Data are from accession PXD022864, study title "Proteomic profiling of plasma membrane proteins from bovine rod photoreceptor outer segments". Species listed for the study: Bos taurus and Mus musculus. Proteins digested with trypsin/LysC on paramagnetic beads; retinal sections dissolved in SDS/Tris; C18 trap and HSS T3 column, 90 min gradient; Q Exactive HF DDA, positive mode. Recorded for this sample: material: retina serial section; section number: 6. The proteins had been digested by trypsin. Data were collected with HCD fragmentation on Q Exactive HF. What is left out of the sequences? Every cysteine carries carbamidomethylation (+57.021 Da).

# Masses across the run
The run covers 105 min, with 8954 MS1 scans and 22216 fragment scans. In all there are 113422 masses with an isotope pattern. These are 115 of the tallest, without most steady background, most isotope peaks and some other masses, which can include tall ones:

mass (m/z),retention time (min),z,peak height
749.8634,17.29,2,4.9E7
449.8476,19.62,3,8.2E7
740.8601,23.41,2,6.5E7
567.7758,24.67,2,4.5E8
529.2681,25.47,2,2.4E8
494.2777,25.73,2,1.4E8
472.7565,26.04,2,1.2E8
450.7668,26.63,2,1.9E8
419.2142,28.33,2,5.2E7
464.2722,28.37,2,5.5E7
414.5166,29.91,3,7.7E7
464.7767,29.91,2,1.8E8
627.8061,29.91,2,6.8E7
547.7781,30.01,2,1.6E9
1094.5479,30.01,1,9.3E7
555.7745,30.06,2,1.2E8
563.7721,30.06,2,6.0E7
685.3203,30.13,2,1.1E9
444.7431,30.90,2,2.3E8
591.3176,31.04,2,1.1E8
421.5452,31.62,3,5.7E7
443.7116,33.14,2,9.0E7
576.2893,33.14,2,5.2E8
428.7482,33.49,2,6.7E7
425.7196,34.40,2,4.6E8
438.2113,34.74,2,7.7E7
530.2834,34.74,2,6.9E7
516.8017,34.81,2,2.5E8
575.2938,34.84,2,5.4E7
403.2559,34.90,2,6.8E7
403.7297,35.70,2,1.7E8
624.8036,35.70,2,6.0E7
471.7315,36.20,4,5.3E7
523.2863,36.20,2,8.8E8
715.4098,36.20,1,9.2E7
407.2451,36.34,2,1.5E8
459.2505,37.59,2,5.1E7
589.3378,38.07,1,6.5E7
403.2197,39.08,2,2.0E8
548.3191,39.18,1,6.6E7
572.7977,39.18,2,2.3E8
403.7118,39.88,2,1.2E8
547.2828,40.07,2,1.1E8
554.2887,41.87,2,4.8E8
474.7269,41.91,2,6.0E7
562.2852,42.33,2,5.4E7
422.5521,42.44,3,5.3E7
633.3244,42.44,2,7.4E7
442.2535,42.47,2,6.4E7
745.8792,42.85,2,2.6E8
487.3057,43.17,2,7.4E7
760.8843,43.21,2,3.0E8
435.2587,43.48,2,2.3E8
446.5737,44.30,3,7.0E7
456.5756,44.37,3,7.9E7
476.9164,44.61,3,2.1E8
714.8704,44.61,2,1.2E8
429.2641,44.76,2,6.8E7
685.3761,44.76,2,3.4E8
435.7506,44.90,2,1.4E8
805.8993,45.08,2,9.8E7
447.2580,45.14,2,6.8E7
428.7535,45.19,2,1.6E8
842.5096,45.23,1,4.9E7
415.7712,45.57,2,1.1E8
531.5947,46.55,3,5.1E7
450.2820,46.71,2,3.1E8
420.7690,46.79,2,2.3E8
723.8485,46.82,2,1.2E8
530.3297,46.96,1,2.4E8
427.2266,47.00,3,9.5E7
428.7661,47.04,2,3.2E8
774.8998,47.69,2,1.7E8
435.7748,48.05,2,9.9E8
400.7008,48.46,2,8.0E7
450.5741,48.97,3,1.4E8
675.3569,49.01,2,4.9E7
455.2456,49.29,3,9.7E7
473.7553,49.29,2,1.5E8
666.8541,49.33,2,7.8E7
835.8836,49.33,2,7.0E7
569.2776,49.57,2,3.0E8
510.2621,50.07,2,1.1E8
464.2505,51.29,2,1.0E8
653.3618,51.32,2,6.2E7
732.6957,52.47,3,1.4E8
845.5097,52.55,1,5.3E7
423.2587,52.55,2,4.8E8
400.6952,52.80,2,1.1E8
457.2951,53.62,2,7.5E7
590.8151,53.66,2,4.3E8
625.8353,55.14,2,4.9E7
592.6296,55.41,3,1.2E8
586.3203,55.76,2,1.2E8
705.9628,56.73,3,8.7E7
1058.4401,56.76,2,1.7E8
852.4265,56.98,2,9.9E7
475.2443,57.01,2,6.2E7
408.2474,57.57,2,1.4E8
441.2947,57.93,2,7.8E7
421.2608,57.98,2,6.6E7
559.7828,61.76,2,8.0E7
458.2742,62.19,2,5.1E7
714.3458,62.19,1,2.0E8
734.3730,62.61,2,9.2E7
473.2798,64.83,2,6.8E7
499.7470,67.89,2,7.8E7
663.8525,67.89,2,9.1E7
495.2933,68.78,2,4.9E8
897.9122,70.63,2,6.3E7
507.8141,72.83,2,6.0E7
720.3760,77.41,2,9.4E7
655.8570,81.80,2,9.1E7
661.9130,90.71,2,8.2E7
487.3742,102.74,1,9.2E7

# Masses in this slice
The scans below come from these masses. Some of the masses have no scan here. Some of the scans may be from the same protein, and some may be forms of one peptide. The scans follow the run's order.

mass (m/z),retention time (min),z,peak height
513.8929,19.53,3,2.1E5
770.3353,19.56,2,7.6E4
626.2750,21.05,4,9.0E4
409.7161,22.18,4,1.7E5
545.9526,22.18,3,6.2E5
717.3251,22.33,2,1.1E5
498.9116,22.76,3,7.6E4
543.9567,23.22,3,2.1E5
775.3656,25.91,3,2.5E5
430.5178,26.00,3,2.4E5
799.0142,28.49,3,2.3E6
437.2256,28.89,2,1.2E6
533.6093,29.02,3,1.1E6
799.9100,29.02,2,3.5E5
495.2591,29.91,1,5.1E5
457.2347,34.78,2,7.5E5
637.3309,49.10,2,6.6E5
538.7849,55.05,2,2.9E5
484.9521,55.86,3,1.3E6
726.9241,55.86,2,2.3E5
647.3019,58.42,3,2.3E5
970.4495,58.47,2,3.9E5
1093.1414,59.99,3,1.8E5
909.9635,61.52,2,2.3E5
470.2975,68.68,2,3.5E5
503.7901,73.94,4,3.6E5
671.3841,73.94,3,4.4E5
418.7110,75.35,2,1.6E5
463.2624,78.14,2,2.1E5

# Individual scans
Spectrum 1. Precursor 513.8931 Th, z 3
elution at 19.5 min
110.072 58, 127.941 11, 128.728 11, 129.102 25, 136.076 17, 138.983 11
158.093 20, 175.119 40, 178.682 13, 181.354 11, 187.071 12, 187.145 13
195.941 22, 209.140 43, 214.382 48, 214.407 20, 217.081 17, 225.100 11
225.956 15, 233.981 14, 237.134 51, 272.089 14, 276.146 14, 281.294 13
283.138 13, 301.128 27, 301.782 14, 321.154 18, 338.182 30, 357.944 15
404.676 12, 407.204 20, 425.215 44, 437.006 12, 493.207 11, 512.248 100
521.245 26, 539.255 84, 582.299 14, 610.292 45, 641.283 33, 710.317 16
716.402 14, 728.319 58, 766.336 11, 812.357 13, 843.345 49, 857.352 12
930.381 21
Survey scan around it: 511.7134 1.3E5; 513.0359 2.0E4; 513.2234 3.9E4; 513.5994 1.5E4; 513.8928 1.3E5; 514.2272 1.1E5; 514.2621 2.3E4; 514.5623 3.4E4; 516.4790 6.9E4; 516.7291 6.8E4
Fragment ions: 110.072 -> immonium H, 136.076 -> immonium Y, 158.093 -> y1-NH3, 175.119 -> y1, 209.140 -> a2, 217.081 -> internal SE, 237.134 -> b2, 338.182 -> b3, 407.204 -> b4-H2O, 425.215 -> b4, 512.248 -> y4, 521.245 -> b5-H2O, 539.255 -> b5, 582.299 -> a6, 610.292 -> b6, 641.283 -> y5, 710.317 -> y6-H2O, 728.319 -> y6, 812.357 -> b8, 843.345 -> y7, 930.381 -> y8
Plausible peptides:
* HVTSNASDSESSYR [high]
Source protein: Disks large homolog 1 (Dlg1, Q811D0)

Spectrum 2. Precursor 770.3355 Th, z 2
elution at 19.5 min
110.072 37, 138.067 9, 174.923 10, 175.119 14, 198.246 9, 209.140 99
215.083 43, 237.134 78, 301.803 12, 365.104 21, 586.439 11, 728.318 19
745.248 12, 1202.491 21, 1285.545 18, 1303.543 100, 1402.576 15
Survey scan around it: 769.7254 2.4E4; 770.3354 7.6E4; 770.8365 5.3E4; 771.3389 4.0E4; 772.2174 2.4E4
Same neutral mass as scan 1, at another charge and at about the same time. The peaks in common include scan 1's b2, y1 and y6.
Fragment ions: 110.072 -> immonium H, 175.119 -> y1, 209.140 -> a2, 237.134 -> b2, 728.318 -> y6, 1202.491 -> b12, 1285.545 -> y12-H2O, 1303.543 -> y12
Plausible peptides:
* HVTSNASDSESSYR [fairly high]
Source protein: Disks large homolog 1 (Dlg1, Q811D0)

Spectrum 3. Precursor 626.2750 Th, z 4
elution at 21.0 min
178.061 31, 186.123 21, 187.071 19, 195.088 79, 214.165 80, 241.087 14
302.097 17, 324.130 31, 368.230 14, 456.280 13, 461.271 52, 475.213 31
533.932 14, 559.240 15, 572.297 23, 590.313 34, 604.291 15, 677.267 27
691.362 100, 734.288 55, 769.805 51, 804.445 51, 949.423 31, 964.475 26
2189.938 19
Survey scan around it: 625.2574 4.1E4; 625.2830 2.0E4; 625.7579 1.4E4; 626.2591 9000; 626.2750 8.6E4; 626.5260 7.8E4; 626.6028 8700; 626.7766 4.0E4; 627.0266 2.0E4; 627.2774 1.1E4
Fragment ions: 186.123 -> internal GK, 187.071 -> internal EG, 195.088 -> b2, 324.130 -> b3, 461.271 -> y4, 572.297 -> y5-H2O, 590.313 -> y5, 677.267 -> b13^2, 691.362 -> y6, 734.288 -> b14^2, 769.805 -> b15^2, 804.445 -> y7, 964.475 -> y8
Plausible peptides:
* GHETSGNTDHSTENACLTEGKEK [fairly high]
Source protein: Tectonin beta-propeller repeat-containing protein 1 (Tecpr1, Q80VP0)

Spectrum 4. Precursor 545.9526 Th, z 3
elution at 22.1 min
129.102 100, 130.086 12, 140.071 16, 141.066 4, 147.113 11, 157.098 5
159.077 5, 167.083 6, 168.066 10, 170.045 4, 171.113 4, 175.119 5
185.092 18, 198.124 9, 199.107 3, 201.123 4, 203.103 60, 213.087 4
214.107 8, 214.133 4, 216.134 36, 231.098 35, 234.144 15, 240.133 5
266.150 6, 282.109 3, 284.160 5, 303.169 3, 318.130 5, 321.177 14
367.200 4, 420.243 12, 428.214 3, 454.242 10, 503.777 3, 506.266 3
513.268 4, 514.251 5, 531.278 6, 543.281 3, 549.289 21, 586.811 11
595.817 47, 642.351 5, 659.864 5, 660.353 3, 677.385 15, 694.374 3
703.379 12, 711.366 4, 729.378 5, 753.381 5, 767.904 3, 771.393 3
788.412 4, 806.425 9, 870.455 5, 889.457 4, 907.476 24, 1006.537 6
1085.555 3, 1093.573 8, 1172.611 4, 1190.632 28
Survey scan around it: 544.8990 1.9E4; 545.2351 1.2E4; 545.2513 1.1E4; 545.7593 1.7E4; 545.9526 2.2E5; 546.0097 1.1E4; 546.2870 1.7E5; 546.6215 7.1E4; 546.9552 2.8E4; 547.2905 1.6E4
Fragment ions: 129.102 -> y1-H2O, 130.086 -> y1-NH3, 147.113 -> y1, 157.098 -> internal PS-CO, 167.083 -> internal PS-H2O, 185.092 -> internal PS, 201.123 -> internal VT, 203.103 -> a2, 213.087 -> b2-H2O, 216.134 -> y2-H2O, 231.098 -> b2, 234.144 -> y2, 266.150 -> internal PSV-H2O, 284.160 -> internal PSV, 303.169 -> y3-H2O, 318.130 -> b3, 321.177 -> y3, 420.243 -> y4, 428.214 -> b4-H2O, 454.242 -> y8^2, 503.777 -> y9^2, 514.251 -> internal PSVTE, 531.278 -> y5-H2O, 543.281 -> b5, 549.289 -> y5, 586.811 -> y11-H2O^2, 595.817 -> y11^2, 642.351 -> internal PSVTEK, 659.864 -> y12^2, 660.353 -> y6-NH3, 677.385 -> y6, 694.374 -> y13-H2O^2, 703.379 -> y13^2, 711.366 -> b7-H2O, 729.378 -> b7, 767.904 -> y14^2, 788.412 -> y7-H2O, 806.425 -> y7, 889.457 -> y8-H2O, 907.476 -> y8, 1006.537 -> y9, 1093.573 -> y10, 1172.611 -> y11-H2O, 1190.632 -> y11
Plausible peptides:
* TESKPSVTEKEVSSK [high]
Source protein: Microtubule-associated protein 1B (Map1b, P14873)

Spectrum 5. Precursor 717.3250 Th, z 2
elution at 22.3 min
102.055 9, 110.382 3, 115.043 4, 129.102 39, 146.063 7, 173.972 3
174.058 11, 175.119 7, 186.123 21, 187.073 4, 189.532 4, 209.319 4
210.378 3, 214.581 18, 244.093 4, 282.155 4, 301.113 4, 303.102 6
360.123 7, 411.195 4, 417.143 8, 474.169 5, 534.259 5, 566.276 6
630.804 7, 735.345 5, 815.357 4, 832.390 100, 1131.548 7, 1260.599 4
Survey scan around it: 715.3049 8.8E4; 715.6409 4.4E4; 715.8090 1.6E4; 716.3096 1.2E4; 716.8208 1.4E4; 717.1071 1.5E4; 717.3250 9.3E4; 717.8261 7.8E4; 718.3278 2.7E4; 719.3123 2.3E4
Fragment ions: 102.055 -> immonium E, 146.063 -> a1, 174.058 -> b1, 175.119 -> y1, 186.123 -> internal GK, 187.073 -> internal EG, 244.093 -> internal EGG, 301.113 -> internal EGGG, 303.102 -> b2, 360.123 -> b3, 417.143 -> b4, 474.169 -> b5, 534.259 -> y5, 566.276 -> y12^2, 630.804 -> y13^2, 735.345 -> y7, 815.357 -> y8-NH3, 832.390 -> y8, 1131.548 -> y12, 1260.599 -> y13
Plausible peptides:
* [Acetyl]-MEGGGKPNSASNSR [high]
Source protein: Potassium/sodium hyperpolarization-activated cyclic nucleotide-gated channel 1 (Hcn1, O88704)

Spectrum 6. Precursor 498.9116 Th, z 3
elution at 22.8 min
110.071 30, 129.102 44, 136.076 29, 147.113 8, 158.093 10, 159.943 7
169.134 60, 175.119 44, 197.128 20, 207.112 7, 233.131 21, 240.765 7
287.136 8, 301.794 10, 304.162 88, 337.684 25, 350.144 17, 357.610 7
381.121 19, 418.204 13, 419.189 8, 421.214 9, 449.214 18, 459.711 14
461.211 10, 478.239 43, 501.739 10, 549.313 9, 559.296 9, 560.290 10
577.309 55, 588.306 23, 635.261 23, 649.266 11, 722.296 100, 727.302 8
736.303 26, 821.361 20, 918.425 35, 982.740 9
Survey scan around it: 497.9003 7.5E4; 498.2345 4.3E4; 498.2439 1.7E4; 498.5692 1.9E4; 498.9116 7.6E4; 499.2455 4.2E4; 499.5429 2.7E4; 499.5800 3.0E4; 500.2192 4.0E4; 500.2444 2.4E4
Fragment ions: 110.071 -> immonium H, 158.093 -> y1-NH3, 169.134 -> internal VP-CO, 175.119 -> y1, 197.128 -> internal VP, 287.136 -> y2-NH3, 304.162 -> y2, 337.684 -> b6^2, 350.144 -> internal PDH, 419.189 -> y3, 449.214 -> internal PDHV, 459.711 -> y8^2, 461.211 -> b4-NH3, 478.239 -> b4, 549.313 -> a5, 559.296 -> b5-H2O, 560.290 -> b5-NH3, 577.309 -> b5, 635.261 -> y5, 722.296 -> y6, 821.361 -> y7, 918.425 -> y8
Plausible peptides:
* KPDHVPVSSEDER [high]
Source protein: Ubiquitin-like modifier-activating enzyme 6 (Uba6, Q8C7R4)

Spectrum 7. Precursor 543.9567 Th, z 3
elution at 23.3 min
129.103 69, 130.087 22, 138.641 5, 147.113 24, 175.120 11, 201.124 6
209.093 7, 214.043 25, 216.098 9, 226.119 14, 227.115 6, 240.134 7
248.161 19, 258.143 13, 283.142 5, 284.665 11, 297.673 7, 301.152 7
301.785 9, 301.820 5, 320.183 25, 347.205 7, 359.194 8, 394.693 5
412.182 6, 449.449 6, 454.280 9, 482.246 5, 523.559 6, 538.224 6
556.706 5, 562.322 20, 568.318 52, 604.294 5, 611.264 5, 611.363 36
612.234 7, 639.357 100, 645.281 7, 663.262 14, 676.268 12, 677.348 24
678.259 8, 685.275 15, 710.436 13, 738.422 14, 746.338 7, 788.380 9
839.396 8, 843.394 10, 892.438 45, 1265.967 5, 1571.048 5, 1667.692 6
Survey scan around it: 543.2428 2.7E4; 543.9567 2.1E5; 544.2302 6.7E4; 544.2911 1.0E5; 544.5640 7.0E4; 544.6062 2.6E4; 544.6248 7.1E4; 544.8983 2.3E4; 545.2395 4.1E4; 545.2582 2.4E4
Fragment ions: 129.103 -> y1-H2O, 130.087 -> y1-NH3, 147.113 -> y1, 216.098 -> internal SQ, 227.115 -> b2-NH3, 240.134 -> internal KE-H2O, 248.161 -> y2, 258.143 -> internal KE, 284.665 -> b5^2, 301.152 -> internal DGK, 320.183 -> b6^2, 359.194 -> y3-H2O, 394.693 -> y7-NH3^2, 454.280 -> b4, 562.322 -> y5, 568.318 -> b5, 611.363 -> a6, 639.357 -> b6, 677.348 -> y6, 710.436 -> a7, 738.422 -> b7, 788.380 -> y7-NH3, 892.438 -> y8
Plausible peptides:
* SRPLNAVSQDGKETK [high]
Source protein: Y-box-binding protein 3 (Ybx3, Q9JKB3)

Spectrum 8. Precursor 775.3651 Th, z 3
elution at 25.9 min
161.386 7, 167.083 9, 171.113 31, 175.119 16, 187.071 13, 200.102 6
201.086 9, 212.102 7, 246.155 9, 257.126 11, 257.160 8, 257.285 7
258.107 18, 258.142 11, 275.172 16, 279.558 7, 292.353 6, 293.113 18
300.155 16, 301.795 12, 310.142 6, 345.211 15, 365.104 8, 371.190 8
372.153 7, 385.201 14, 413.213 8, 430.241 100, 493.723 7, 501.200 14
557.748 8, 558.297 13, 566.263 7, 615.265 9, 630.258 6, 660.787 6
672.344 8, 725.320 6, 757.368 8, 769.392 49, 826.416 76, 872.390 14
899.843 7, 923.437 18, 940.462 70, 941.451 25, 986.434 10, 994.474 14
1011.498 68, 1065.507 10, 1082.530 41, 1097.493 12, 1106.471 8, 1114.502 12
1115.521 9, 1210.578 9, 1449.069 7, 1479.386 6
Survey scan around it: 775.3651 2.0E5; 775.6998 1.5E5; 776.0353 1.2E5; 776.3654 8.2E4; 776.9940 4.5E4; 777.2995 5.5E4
Fragment ions: 171.113 -> b2, 175.119 -> y1, 187.071 -> internal GE, 200.102 -> internal QA, 201.086 -> internal EA, 212.102 -> internal PN, 246.155 -> y2, 257.126 -> internal QQ, 258.107 -> internal GEA, 258.142 -> internal KE, 300.155 -> b3, 371.190 -> b4, 372.153 -> internal ENQ, 385.201 -> y7^2, 413.213 -> y4-NH3, 430.241 -> y4, 493.723 -> b9^2, 557.748 -> b10^2, 558.297 -> y5, 615.265 -> b6, 672.344 -> y6, 769.392 -> y7, 826.416 -> y8, 872.390 -> b8, 923.437 -> y9-NH3, 940.462 -> y9, 986.434 -> b9, 994.474 -> y10-NH3, 1011.498 -> y10, 1065.507 -> y11-NH3, 1082.530 -> y11, 1097.493 -> b10-NH3, 1114.502 -> b10, 1210.578 -> y12
Plausible peptides:
* IGEAEDKENQQAANGPNQPSAR [high]
Source protein: Y-box-binding protein 3 (Ybx3, Q9JKB3)

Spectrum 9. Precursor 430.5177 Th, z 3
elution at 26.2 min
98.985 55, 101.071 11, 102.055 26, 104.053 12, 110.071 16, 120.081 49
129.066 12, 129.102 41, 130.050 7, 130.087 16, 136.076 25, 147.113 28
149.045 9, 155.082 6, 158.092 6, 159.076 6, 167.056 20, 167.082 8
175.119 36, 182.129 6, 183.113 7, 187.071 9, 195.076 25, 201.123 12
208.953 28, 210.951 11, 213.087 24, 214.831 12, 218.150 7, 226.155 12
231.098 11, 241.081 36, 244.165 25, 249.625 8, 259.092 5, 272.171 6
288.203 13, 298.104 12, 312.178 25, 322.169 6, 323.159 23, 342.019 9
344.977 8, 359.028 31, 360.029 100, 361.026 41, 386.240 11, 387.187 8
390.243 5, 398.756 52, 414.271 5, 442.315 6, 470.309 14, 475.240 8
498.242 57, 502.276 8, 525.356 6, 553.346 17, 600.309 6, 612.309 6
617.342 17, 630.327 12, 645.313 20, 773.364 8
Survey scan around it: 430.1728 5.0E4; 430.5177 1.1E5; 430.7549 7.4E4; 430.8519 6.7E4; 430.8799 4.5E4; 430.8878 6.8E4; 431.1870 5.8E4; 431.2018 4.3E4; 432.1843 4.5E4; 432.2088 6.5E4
Fragment ions: 102.055 -> a1, 110.071 -> immonium H, 120.081 -> immonium F, 158.092 -> y1-NH3, 175.119 -> y1, 231.098 -> a2, 241.081 -> b2-H2O, 249.625 -> y4^2, 259.092 -> b2, 312.178 -> y2, 323.159 -> y5^2, 387.187 -> y7^2, 498.242 -> y4, 645.313 -> y5, 773.364 -> y7
Plausible peptides:
* EEEEGAFGEHR [high]
Source protein: Microtubule-associated protein 2 (Map2, P20357)

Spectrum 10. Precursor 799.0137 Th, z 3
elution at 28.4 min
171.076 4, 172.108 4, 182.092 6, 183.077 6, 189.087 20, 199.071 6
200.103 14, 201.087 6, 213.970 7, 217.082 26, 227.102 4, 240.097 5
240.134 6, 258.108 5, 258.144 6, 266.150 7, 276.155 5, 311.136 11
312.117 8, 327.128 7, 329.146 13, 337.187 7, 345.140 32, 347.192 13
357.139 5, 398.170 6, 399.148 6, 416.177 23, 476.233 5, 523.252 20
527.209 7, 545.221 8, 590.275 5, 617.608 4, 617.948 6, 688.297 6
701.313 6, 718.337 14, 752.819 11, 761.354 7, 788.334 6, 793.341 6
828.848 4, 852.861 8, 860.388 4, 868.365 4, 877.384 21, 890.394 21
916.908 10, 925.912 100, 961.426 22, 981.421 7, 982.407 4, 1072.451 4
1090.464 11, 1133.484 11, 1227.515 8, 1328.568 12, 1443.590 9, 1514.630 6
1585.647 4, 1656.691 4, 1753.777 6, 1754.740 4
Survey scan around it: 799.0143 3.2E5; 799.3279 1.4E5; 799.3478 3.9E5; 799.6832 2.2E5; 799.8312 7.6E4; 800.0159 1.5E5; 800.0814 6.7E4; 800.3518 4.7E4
Fragment ions: 172.108 -> internal QA-CO, 183.077 -> internal AE-H2O, 189.087 -> a2, 199.071 -> b2-H2O, 200.103 -> internal QA, 201.087 -> internal AE, 217.082 -> b2, 227.102 -> internal EP, 240.097 -> internal EQ-H2O, 240.134 -> internal PAA, 258.108 -> internal EQ, 258.144 -> y2-H2O, 266.150 -> internal PPA, 276.155 -> y2, 311.136 -> internal EQA-H2O, 327.128 -> b3-H2O, 329.146 -> internal EQA, 337.187 -> internal PPAA, 345.140 -> b3, 347.192 -> y3, 398.170 -> b4-H2O, 399.148 -> b4-NH3, 416.177 -> b4, 476.233 -> y4, 523.252 -> internal PPAAAD, 527.209 -> b5-H2O, 545.221 -> b5, 590.275 -> y5, 701.313 -> y6-NH3, 718.337 -> y6, 793.341 -> y15^2, 828.848 -> y16^2, 877.384 -> y17^2, 890.394 -> y8, 916.908 -> y18-H2O^2, 925.912 -> y18^2, 961.426 -> y9, 981.421 -> y19-H2O^2, 1072.451 -> y10-H2O, 1090.464 -> y10, 1227.515 -> y11, 1328.568 -> y12, 1443.590 -> y13, 1514.630 -> y14, 1656.691 -> y16, 1753.777 -> y17
Plausible peptides:
* SEQAEPPAAADTHEAGDQNEAEK [high]
Source protein: Na(+)/H(+) exchange regulatory cofactor NHE-RF1 (Nherf1, P70441)

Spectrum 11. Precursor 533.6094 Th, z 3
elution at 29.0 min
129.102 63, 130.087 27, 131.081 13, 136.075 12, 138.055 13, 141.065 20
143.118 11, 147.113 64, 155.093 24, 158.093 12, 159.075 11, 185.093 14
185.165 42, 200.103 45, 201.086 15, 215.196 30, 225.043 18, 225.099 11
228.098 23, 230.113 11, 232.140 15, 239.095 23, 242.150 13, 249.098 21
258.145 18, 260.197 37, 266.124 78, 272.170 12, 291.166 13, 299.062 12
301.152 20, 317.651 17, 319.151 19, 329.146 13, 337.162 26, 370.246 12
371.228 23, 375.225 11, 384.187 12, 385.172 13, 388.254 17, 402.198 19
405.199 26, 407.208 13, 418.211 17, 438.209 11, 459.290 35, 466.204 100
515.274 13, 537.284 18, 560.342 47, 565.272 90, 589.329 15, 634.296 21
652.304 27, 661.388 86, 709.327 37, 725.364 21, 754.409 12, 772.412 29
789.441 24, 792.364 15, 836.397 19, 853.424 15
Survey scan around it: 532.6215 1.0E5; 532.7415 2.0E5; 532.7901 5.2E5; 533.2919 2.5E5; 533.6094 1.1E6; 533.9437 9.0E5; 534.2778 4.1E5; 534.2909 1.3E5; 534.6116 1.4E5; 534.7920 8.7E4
Fragment ions: 129.102 -> y1-H2O, 130.087 -> y1-NH3, 131.081 -> internal GT-CO, 141.065 -> internal GT-H2O, 147.113 -> y1, 159.075 -> internal GT, 200.103 -> internal QA, 201.086 -> internal AE, 230.113 -> internal TQ, 242.150 -> internal QL, 249.098 -> b2-NH3, 260.197 -> y2, 266.124 -> b2, 301.152 -> internal TAQ, 317.651 -> b6-H2O^2, 319.151 -> b3-H2O, 329.146 -> internal QAE, 337.162 -> b3, 370.246 -> y3-H2O, 371.228 -> y3-NH3, 388.254 -> y3, 402.198 -> internal QTTA, 438.209 -> a4, 459.290 -> y4, 466.204 -> b4, 560.342 -> y5, 565.272 -> b5, 634.296 -> b6-H2O, 652.304 -> b6, 661.388 -> y6, 709.327 -> b7, 772.412 -> y7-NH3, 789.441 -> y7, 792.364 -> b8-H2O
Plausible peptides:
* HQAEVSGTQTTAQLK [high]
Source protein: Neuronal cell adhesion molecule (Nrcam, Q810U4)

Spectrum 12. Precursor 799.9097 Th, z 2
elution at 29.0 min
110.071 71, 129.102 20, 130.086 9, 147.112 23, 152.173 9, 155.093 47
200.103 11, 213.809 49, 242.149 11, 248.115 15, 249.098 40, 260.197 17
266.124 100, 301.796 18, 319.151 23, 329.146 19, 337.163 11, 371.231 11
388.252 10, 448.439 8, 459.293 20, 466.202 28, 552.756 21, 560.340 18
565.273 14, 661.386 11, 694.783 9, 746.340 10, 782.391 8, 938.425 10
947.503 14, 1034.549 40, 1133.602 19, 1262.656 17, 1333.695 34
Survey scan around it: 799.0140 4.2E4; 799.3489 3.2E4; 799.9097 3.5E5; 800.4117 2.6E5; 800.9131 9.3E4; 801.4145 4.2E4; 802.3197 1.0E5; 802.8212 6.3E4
The same neutral mass as scan 11, in a different charge state and at about the same time. Shared peaks include that scan's b4, b5, y1, y2, y3, y4, y5 and y6.
Fragment ions: 110.071 -> immonium H, 129.102 -> y1-H2O, 130.086 -> y1-NH3, 147.112 -> y1, 200.103 -> internal QA, 242.149 -> internal QL, 248.115 -> b2-H2O, 249.098 -> b2-NH3, 260.197 -> y2, 266.124 -> b2, 319.151 -> b3-H2O, 329.146 -> internal QAE, 337.163 -> b3, 371.231 -> y3-NH3, 388.252 -> y3, 459.293 -> y4, 466.202 -> b4, 560.340 -> y5, 565.273 -> b5, 661.386 -> y6, 938.425 -> b9, 947.503 -> y9, 1034.549 -> y10, 1133.602 -> y11, 1262.656 -> y12, 1333.695 -> y13
Plausible peptides:
* HQAEVSGTQTTAQLK [high]
Source protein: Neuronal cell adhesion molecule (Nrcam, Q810U4)

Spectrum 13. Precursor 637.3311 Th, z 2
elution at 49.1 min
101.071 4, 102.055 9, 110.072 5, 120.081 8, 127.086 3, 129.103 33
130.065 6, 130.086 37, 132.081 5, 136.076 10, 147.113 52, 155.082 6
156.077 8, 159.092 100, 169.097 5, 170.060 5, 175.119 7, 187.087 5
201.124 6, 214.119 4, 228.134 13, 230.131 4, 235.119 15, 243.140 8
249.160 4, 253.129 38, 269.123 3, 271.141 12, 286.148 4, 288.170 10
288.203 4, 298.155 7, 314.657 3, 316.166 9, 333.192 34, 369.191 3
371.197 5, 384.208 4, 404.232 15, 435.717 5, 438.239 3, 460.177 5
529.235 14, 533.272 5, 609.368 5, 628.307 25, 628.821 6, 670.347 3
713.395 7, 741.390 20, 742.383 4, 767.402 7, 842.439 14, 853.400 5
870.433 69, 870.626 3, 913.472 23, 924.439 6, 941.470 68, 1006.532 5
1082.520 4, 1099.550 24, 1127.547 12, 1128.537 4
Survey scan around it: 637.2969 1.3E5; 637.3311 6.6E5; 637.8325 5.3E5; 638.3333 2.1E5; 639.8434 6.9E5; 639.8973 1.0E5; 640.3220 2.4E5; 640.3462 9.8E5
Fragment ions: 102.055 -> immonium E, 129.103 -> y1-H2O, 130.086 -> y1-NH3, 147.113 -> y1, 159.092 -> immonium W, 269.123 -> b2-NH3, 286.148 -> b2, 314.657 -> b5^2, 316.166 -> y2-NH3, 333.192 -> y2, 371.197 -> b6^2, 404.232 -> y3, 435.717 -> b7^2, 529.235 -> b4, 533.272 -> y4, 628.307 -> b5, 628.821 -> p-NH3^2, 713.395 -> a6, 741.390 -> b6, 842.439 -> a7, 853.400 -> b7-NH3, 870.433 -> b7, 913.472 -> a8, 924.439 -> b8-NH3, 941.470 -> b8, 1099.550 -> y9-H2O, 1127.547 -> b9
Plausible peptides:
* RENEVLEAWK [high]
Source protein: Spectrin beta chain, non-erythrocytic 1 (Sptbn1, Q62261)

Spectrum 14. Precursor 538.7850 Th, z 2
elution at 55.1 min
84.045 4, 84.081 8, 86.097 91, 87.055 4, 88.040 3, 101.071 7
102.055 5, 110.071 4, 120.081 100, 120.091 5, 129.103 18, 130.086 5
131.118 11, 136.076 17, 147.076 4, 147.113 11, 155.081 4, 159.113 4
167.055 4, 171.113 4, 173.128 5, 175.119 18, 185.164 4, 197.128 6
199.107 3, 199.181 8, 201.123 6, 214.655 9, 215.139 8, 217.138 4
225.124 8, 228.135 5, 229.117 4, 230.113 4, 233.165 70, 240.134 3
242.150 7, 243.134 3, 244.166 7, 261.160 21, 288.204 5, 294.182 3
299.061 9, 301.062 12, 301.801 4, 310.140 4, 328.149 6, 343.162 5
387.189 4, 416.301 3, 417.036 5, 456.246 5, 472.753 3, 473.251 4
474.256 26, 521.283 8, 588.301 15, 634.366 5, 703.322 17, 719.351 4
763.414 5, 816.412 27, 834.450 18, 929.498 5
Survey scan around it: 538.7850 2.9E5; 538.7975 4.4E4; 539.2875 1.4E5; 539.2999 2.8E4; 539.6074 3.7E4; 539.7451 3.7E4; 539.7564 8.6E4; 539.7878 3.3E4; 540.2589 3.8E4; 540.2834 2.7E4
Fragment ions: 84.045 -> immonium E-H2O, 84.081 -> immonium K-NH3, 86.097 -> immonium L/I, 87.055 -> immonium N, 88.040 -> immonium D, 102.055 -> immonium E, 120.081 -> immonium F, 129.103 -> y1-H2O, 130.086 -> y1-NH3, 147.113 -> y1, 171.113 -> internal PT-CO, 199.107 -> internal PT, 229.117 -> y4-NH3^2, 233.165 -> a2, 261.160 -> b2, 310.140 -> internal PTE-H2O, 328.149 -> internal PTE, 343.162 -> y6-H2O^2, 456.246 -> y4-H2O, 474.256 -> y4, 588.301 -> y5, 703.322 -> y6, 816.412 -> y7, 929.498 -> y8
Plausible peptides:
* FLIDNPTEK [high]
Source protein: Cleavage and polyadenylation specificity factor subunit 2 (Cpsf2, O35218)

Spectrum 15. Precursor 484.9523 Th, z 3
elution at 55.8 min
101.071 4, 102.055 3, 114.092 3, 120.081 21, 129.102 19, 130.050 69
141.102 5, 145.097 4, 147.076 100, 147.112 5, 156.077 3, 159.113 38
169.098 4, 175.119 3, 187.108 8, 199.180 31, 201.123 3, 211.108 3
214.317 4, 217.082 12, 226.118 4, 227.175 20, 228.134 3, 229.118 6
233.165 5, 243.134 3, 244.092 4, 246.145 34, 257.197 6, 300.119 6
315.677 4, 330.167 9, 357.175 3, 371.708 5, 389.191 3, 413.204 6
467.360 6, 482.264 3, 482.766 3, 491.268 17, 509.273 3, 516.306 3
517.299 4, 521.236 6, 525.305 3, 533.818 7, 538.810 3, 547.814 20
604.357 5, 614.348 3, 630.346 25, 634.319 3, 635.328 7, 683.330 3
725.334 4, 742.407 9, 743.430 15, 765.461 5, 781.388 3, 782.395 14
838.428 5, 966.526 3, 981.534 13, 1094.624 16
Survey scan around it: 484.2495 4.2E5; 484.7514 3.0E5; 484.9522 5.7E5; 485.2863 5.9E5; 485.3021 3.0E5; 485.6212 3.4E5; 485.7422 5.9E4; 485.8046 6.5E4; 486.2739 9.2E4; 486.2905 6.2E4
Fragment ions: 101.071 -> immonium Q, 102.055 -> immonium E, 129.102 -> b2^2, 130.050 -> y1-NH3, 141.102 -> internal PA-CO, 147.076 -> y1, 159.113 -> internal SV-CO, 169.098 -> internal PA, 187.108 -> internal SV, 199.180 -> internal LI-CO, 217.082 -> internal SE, 226.118 -> internal PAG, 227.175 -> internal LI, 228.134 -> y2-H2O, 229.118 -> y2-NH3, 243.134 -> internal EL, 246.145 -> y2, 257.197 -> b2, 330.167 -> internal SEL, 482.264 -> b10-H2O^2, 482.766 -> b10-H2O^2 isotope, 491.268 -> b10^2, 509.273 -> internal PAGPSV, 538.810 -> b11-H2O^2, 547.814 -> b11^2, 604.357 -> b12^2, 765.461 -> b8, 981.534 -> b10, 1094.624 -> b11
Plausible peptides:
* KKPAGPSVSELIVQ [fairly high]
Source protein: Histone H1.1 (H1-1, P43275)

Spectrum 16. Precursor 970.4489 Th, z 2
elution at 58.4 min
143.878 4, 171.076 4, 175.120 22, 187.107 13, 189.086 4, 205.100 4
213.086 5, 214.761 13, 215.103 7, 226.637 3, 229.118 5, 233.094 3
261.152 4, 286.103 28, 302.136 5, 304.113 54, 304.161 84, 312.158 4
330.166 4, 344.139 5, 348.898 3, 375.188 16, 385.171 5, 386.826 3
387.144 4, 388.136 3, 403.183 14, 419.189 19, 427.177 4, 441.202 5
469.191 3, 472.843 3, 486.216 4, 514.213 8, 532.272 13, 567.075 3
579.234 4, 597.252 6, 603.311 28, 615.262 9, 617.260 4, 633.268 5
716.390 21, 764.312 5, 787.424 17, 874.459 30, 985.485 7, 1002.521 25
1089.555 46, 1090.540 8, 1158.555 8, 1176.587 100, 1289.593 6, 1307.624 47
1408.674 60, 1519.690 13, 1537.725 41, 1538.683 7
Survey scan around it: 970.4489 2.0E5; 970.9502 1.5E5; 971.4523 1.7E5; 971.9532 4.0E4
Fragment ions: 171.076 -> b2-H2O, 175.120 -> y1, 187.107 -> internal DV-CO, 189.086 -> b2, 205.100 -> internal TM-CO, 215.103 -> internal DV, 229.118 -> internal VE, 233.094 -> internal TM, 286.103 -> b3-H2O, 302.136 -> internal SDV, 304.113 -> b3, 304.161 -> y2, 312.158 -> internal VET-H2O, 330.166 -> internal VET, 375.188 -> a4, 385.171 -> b4-H2O, 403.183 -> b4, 419.189 -> y3, 514.213 -> b5-H2O, 532.272 -> y4, 603.311 -> y5, 615.262 -> b6-H2O, 633.268 -> b6, 716.390 -> y6, 764.312 -> b7, 787.424 -> y7, 874.459 -> y8, 985.485 -> y9-NH3, 1002.521 -> y9, 1089.555 -> y10, 1176.587 -> y11, 1307.624 -> y12, 1408.674 -> y13, 1519.690 -> y14-H2O, 1537.725 -> y14
Plausible peptides:
* TSDVETMSSQSALALDER [high]
Source protein: Microtubule-associated protein 1B (Map1b, P14873)

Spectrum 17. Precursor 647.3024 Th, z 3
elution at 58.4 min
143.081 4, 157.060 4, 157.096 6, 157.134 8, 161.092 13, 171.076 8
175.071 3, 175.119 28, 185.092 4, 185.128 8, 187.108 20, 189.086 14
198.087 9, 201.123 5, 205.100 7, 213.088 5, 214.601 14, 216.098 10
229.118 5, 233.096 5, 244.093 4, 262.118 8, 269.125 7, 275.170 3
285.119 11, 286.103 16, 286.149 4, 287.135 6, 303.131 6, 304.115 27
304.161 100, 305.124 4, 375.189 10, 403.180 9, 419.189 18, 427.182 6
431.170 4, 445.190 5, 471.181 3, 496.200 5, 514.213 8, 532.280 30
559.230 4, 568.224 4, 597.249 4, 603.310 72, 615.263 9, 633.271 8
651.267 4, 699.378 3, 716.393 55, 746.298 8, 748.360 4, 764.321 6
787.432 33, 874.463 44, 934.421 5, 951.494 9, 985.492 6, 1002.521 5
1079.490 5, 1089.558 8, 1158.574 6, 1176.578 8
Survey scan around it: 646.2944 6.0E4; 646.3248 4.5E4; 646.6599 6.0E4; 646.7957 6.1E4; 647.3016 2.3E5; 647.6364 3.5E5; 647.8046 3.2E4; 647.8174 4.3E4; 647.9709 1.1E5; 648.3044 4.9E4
Same neutral mass as scan 16, in a different charge state and at about the same time. Shared peaks include that scan's y4, y5, y6, y7, y8, y9, y10 and y11.
Fragment ions: 157.060 -> internal SS-H2O, 157.134 -> internal AL-CO, 161.092 -> a2, 171.076 -> b2-H2O, 175.071 -> internal SS, 175.119 -> y1, 185.128 -> internal AL, 189.086 -> b2, 198.087 -> internal SQ-H2O, 201.123 -> internal VE-CO, 205.100 -> internal TM-CO, 216.098 -> internal SQ, 229.118 -> internal VE, 233.096 -> internal TM, 285.119 -> internal SSQ-H2O, 286.103 -> b3-H2O, 286.149 -> y2-H2O, 287.135 -> y2-NH3, 303.131 -> internal SSQ, 304.115 -> b3, 304.161 -> y2, 375.189 -> a4, 403.180 -> b4, 419.189 -> y3, 445.190 -> internal DVET, 514.213 -> b5-H2O, 532.280 -> y4, 603.310 -> y5, 615.263 -> b6-H2O, 633.271 -> b6, 699.378 -> y6-NH3, 716.393 -> y6, 746.298 -> b7-H2O, 764.321 -> b7, 787.432 -> y7, 874.463 -> y8, 985.492 -> y9-NH3, 1002.521 -> y9, 1089.558 -> y10, 1158.574 -> y11-H2O, 1176.578 -> y11
Plausible peptides:
* TSDVETMSSQSALALDER [high]
Source protein: Microtubule-associated protein 1B (Map1b, P14873)

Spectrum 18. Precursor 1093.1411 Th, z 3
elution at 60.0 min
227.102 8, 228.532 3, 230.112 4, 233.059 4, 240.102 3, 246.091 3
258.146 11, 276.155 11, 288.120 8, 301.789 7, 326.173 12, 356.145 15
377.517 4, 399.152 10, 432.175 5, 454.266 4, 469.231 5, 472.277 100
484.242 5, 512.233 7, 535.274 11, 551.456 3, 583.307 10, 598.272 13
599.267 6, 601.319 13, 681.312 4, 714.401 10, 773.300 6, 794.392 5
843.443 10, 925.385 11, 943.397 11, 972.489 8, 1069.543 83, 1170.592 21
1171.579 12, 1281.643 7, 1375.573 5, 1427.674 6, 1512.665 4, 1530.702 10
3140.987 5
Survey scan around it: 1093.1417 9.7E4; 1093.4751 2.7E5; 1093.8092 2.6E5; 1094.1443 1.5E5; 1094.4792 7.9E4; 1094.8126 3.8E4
Fragment ions: 227.102 -> internal PE, 230.112 -> internal QT, 258.146 -> y2-H2O, 276.155 -> y2, 288.120 -> b3, 326.173 -> internal EPV, 356.145 -> internal PEE, 399.152 -> internal PDEG, 454.266 -> y4-H2O, 469.231 -> internal PEEL, 472.277 -> y4, 512.233 -> internal PDEGI, 535.274 -> y9^2, 583.307 -> y5-H2O, 598.272 -> internal PEELE, 601.319 -> y5, 714.401 -> y6, 773.300 -> b8, 843.443 -> y7, 943.397 -> y16-NH3^2, 972.489 -> y8, 1069.543 -> y9, 1170.592 -> y10, 1281.643 -> y11-NH3, 1375.573 -> b14, 1427.674 -> y12
Plausible peptides:
* SAESPDEGITTTEGEGECEQTPEELEPVEK [fairly high]
Source protein: Microtubule-associated protein 1B (Map1b, P14873)

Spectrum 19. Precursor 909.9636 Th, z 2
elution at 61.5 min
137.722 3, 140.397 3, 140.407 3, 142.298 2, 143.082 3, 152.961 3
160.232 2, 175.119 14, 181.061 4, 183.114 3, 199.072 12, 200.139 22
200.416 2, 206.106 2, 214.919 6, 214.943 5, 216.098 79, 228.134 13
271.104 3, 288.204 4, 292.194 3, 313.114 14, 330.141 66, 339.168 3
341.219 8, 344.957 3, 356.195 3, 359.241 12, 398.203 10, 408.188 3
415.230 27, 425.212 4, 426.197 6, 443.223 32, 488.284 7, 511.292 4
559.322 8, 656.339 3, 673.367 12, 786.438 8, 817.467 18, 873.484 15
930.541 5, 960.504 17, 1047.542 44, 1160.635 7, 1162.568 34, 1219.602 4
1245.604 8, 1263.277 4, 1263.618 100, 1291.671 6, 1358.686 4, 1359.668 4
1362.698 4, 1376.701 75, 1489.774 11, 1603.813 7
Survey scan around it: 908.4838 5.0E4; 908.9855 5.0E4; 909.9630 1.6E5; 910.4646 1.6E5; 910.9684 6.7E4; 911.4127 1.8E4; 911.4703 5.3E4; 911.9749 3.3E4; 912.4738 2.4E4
Fragment ions: 175.119 -> y1, 199.072 -> b2-NH3, 200.139 -> internal NI-CO, 216.098 -> b2, 228.134 -> internal NI, 288.204 -> y2, 313.114 -> b3-NH3, 330.141 -> b3, 341.219 -> internal NII, 356.195 -> internal QNI, 359.241 -> y3, 415.230 -> a4, 425.212 -> b4-H2O, 426.197 -> b4-NH3, 443.223 -> b4, 488.284 -> y4, 559.322 -> y5, 656.339 -> y6-NH3, 673.367 -> y6, 786.438 -> y7, 873.484 -> y8, 960.504 -> y9, 1047.542 -> y10, 1162.568 -> y11, 1245.604 -> y12-H2O, 1263.618 -> y12, 1358.686 -> y13-H2O, 1359.668 -> y13-NH3, 1376.701 -> y13, 1489.774 -> y14, 1603.813 -> y15
Plausible peptides:
* SQNIITDSSSLNAEAIR [high]
Source protein: Spectrin beta chain, non-erythrocytic 1 (Sptbn1, Q62261)

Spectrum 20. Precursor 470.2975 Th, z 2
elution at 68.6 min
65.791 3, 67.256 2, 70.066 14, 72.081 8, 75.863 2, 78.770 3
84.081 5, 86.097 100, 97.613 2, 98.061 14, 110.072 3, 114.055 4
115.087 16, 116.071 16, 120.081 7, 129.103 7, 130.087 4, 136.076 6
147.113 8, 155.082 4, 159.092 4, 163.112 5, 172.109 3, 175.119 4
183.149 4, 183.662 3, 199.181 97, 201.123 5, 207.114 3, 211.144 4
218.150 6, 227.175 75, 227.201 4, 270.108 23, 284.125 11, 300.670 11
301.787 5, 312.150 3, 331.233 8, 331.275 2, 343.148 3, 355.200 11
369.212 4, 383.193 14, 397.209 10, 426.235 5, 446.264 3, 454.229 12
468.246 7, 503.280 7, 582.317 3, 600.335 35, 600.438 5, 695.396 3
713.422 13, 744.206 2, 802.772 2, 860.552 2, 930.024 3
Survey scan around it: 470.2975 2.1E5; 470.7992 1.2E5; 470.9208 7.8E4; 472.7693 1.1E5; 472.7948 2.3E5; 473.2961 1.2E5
Fragment ions: 70.066 -> immonium P, 84.081 -> immonium K-NH3, 86.097 -> immonium L/I, 129.103 -> y1-H2O, 130.087 -> y1-NH3, 147.113 -> y1, 155.082 -> internal PG, 183.149 -> internal LP-CO, 199.181 -> a2, 211.144 -> internal LP, 227.175 -> b2, 284.125 -> internal PGE, 300.670 -> y6^2, 397.209 -> internal LPGE, 446.264 -> y4, 454.229 -> internal PGEIG, 503.280 -> y5, 582.317 -> y6-H2O, 600.335 -> y6, 695.396 -> y7-H2O, 713.422 -> y7
Plausible peptides:
* LLLPGEIGK [high]
Source protein: Core Histone H2A/H2B/H3 domain-containing protein (LOC523458, G3MZF9, Bos taurus)

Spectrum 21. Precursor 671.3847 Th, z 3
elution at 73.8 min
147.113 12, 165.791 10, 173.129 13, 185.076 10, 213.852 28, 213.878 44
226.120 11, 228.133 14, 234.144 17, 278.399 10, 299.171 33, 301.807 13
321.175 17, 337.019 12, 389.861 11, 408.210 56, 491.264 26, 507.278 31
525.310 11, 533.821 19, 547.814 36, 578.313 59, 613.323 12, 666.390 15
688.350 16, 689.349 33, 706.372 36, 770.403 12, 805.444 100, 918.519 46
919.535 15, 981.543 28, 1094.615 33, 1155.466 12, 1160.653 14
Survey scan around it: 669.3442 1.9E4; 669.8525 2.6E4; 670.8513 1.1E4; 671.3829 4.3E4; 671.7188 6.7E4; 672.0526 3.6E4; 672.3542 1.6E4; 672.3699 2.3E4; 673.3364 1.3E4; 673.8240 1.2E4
Against scan 15, the neutral mass is about 559.30 Da heavier. The peaks in common include that scan's b10, b10^2, b11 and b11^2. Shifted by that mass: that scan's y1 to 706.372 (y7 here), y2 to 805.444 (y8 here).
Fragment ions: 147.113 -> y1, 226.120 -> internal PAG, 228.133 -> internal VQ, 234.144 -> y2, 299.171 -> internal VQA, 321.175 -> y3, 408.210 -> y4, 491.264 -> b10^2, 507.278 -> y5, 547.814 -> b11^2, 578.313 -> y6, 666.390 -> b7, 688.350 -> y7-H2O, 689.349 -> y7-NH3, 706.372 -> y7, 805.444 -> y8, 918.519 -> y9, 981.543 -> b10, 1094.615 -> b11, 1160.653 -> y11
Plausible peptides:
* KKPAGPSVSELIVQAVSSSK [high]
Source protein: Histone H1.1 (H1-1, P43275)

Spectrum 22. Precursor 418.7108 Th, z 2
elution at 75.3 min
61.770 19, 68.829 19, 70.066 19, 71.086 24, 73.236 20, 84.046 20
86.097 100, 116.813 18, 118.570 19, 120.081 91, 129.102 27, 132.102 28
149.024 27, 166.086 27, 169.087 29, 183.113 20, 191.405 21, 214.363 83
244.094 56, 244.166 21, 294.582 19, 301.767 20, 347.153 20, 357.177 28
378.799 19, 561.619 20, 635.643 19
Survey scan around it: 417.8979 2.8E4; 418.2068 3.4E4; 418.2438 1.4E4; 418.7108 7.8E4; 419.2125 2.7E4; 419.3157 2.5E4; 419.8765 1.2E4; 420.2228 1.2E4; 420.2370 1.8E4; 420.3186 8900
Fragment ions: 84.046 -> immonium E-H2O, 86.097 -> immonium L/I, 120.081 -> immonium F, 132.102 -> y1, 244.094 -> b2, 357.177 -> b3
Plausible peptides:
* NELFSNL [medium]
Source protein: Na(+)/H(+) exchange regulatory cofactor NHE-RF1 (Nherf1, P70441), if the peptide is right

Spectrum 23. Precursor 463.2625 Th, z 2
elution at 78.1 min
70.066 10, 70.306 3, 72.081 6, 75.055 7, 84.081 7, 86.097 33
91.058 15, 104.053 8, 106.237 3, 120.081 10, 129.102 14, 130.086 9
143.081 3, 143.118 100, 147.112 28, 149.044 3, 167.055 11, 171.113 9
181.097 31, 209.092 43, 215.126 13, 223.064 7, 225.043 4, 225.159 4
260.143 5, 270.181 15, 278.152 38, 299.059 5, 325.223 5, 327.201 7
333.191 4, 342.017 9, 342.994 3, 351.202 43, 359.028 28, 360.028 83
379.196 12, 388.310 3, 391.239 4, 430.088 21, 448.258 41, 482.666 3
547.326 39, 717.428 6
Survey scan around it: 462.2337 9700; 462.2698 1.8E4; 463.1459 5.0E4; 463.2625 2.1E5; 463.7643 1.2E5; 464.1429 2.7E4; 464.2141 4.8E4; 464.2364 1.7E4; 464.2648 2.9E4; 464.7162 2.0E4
Fragment ions: 70.066 -> immonium P, 72.081 -> immonium V, 84.081 -> immonium K-NH3, 86.097 -> immonium L/I, 104.053 -> immonium M, 129.102 -> y1-H2O, 130.086 -> y1-NH3, 143.118 -> internal GI-CO, 147.112 -> y1, 171.113 -> internal GI, 181.097 -> a2, 209.092 -> b2, 260.143 -> y2-H2O, 270.181 -> internal GIV, 278.152 -> y2, 327.201 -> internal GIVG, 351.202 -> a4, 379.196 -> b4, 391.239 -> y3, 448.258 -> y4, 547.326 -> y5, 717.428 -> y7
Plausible peptides:
* [Gln->pyro-Glu]-QPGIVGLMK [high]
Source protein: Thymocyte nuclear protein 1 (Thyn1, Q91YJ3)

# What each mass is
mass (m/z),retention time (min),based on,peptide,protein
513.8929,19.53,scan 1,HVTSNASDSESSYR,Dlg1
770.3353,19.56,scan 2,HVTSNASDSESSYR,Dlg1
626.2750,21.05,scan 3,GHETSGNTDHSTENACLTEGKEK,Tecpr1
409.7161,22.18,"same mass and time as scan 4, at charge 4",TESKPSVTEKEVSSK,Map1b
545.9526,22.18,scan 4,TESKPSVTEKEVSSK,Map1b
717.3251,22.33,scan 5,[Acetyl]-MEGGGKPNSASNSR,Hcn1
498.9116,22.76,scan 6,KPDHVPVSSEDER,Uba6
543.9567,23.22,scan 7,SRPLNAVSQDGKETK,Ybx3
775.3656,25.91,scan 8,IGEAEDKENQQAANGPNQPSAR,Ybx3
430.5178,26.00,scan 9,EEEEGAFGEHR,Map2
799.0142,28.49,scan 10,SEQAEPPAAADTHEAGDQNEAEK,Nherf1
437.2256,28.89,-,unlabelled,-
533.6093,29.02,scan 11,HQAEVSGTQTTAQLK,Nrcam
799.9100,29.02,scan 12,HQAEVSGTQTTAQLK,Nrcam
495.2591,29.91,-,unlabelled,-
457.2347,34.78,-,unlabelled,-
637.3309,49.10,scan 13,RENEVLEAWK,Sptbn1
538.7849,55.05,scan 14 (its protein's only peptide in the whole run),FLIDNPTEK,Cpsf2 (rests on one peptide)
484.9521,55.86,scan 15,KKPAGPSVSELIVQ,H1-1
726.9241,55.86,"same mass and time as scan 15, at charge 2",KKPAGPSVSELIVQ,H1-1
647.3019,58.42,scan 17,TSDVETMSSQSALALDER,Map1b
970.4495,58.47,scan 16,TSDVETMSSQSALALDER,Map1b
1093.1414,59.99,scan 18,SAESPDEGITTTEGEGECEQTPEELEPVEK,Map1b
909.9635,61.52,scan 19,SQNIITDSSSLNAEAIR,Sptbn1
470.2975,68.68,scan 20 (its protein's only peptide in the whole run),LLLPGEIGK,Core Histone H2A/H2B/H3 domain-containing protein (G3MZF9) (rests on one peptide)
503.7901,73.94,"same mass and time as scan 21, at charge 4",KKPAGPSVSELIVQAVSSSK,H1-1
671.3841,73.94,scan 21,KKPAGPSVSELIVQAVSSSK,H1-1
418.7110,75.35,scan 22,NELFSNL (uncertain),"Nherf1, if the peptide is right"
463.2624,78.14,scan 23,[Gln->pyro-Glu]-QPGIVGLMK,Thyn1

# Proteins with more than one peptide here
- Scans 4, 16, 17 and 18: 3 peptides of Microtubule-associated protein 1B (Map1b, P14873). These scans cover residues 596-610, 885-914 and 1473-1490 of its 2464 residues.
- Scans 7 and 8: 2 peptides of Y-box-binding protein 3 (Ybx3, Q9JKB3). These scans cover residues 294-315 and 328-342 of its 361 residues.
- Scans 13 and 19: 2 peptides of Spectrin beta chain, non-erythrocytic 1 (Sptbn1, Q62261). These scans cover residues 1548-1564 and 1885-1894 of its 2363 residues.
- Scans 15 and 21: 2 peptides of Histone H1.1 (H1-1, P43275). These scans cover residues 35-54 of its 213 residues.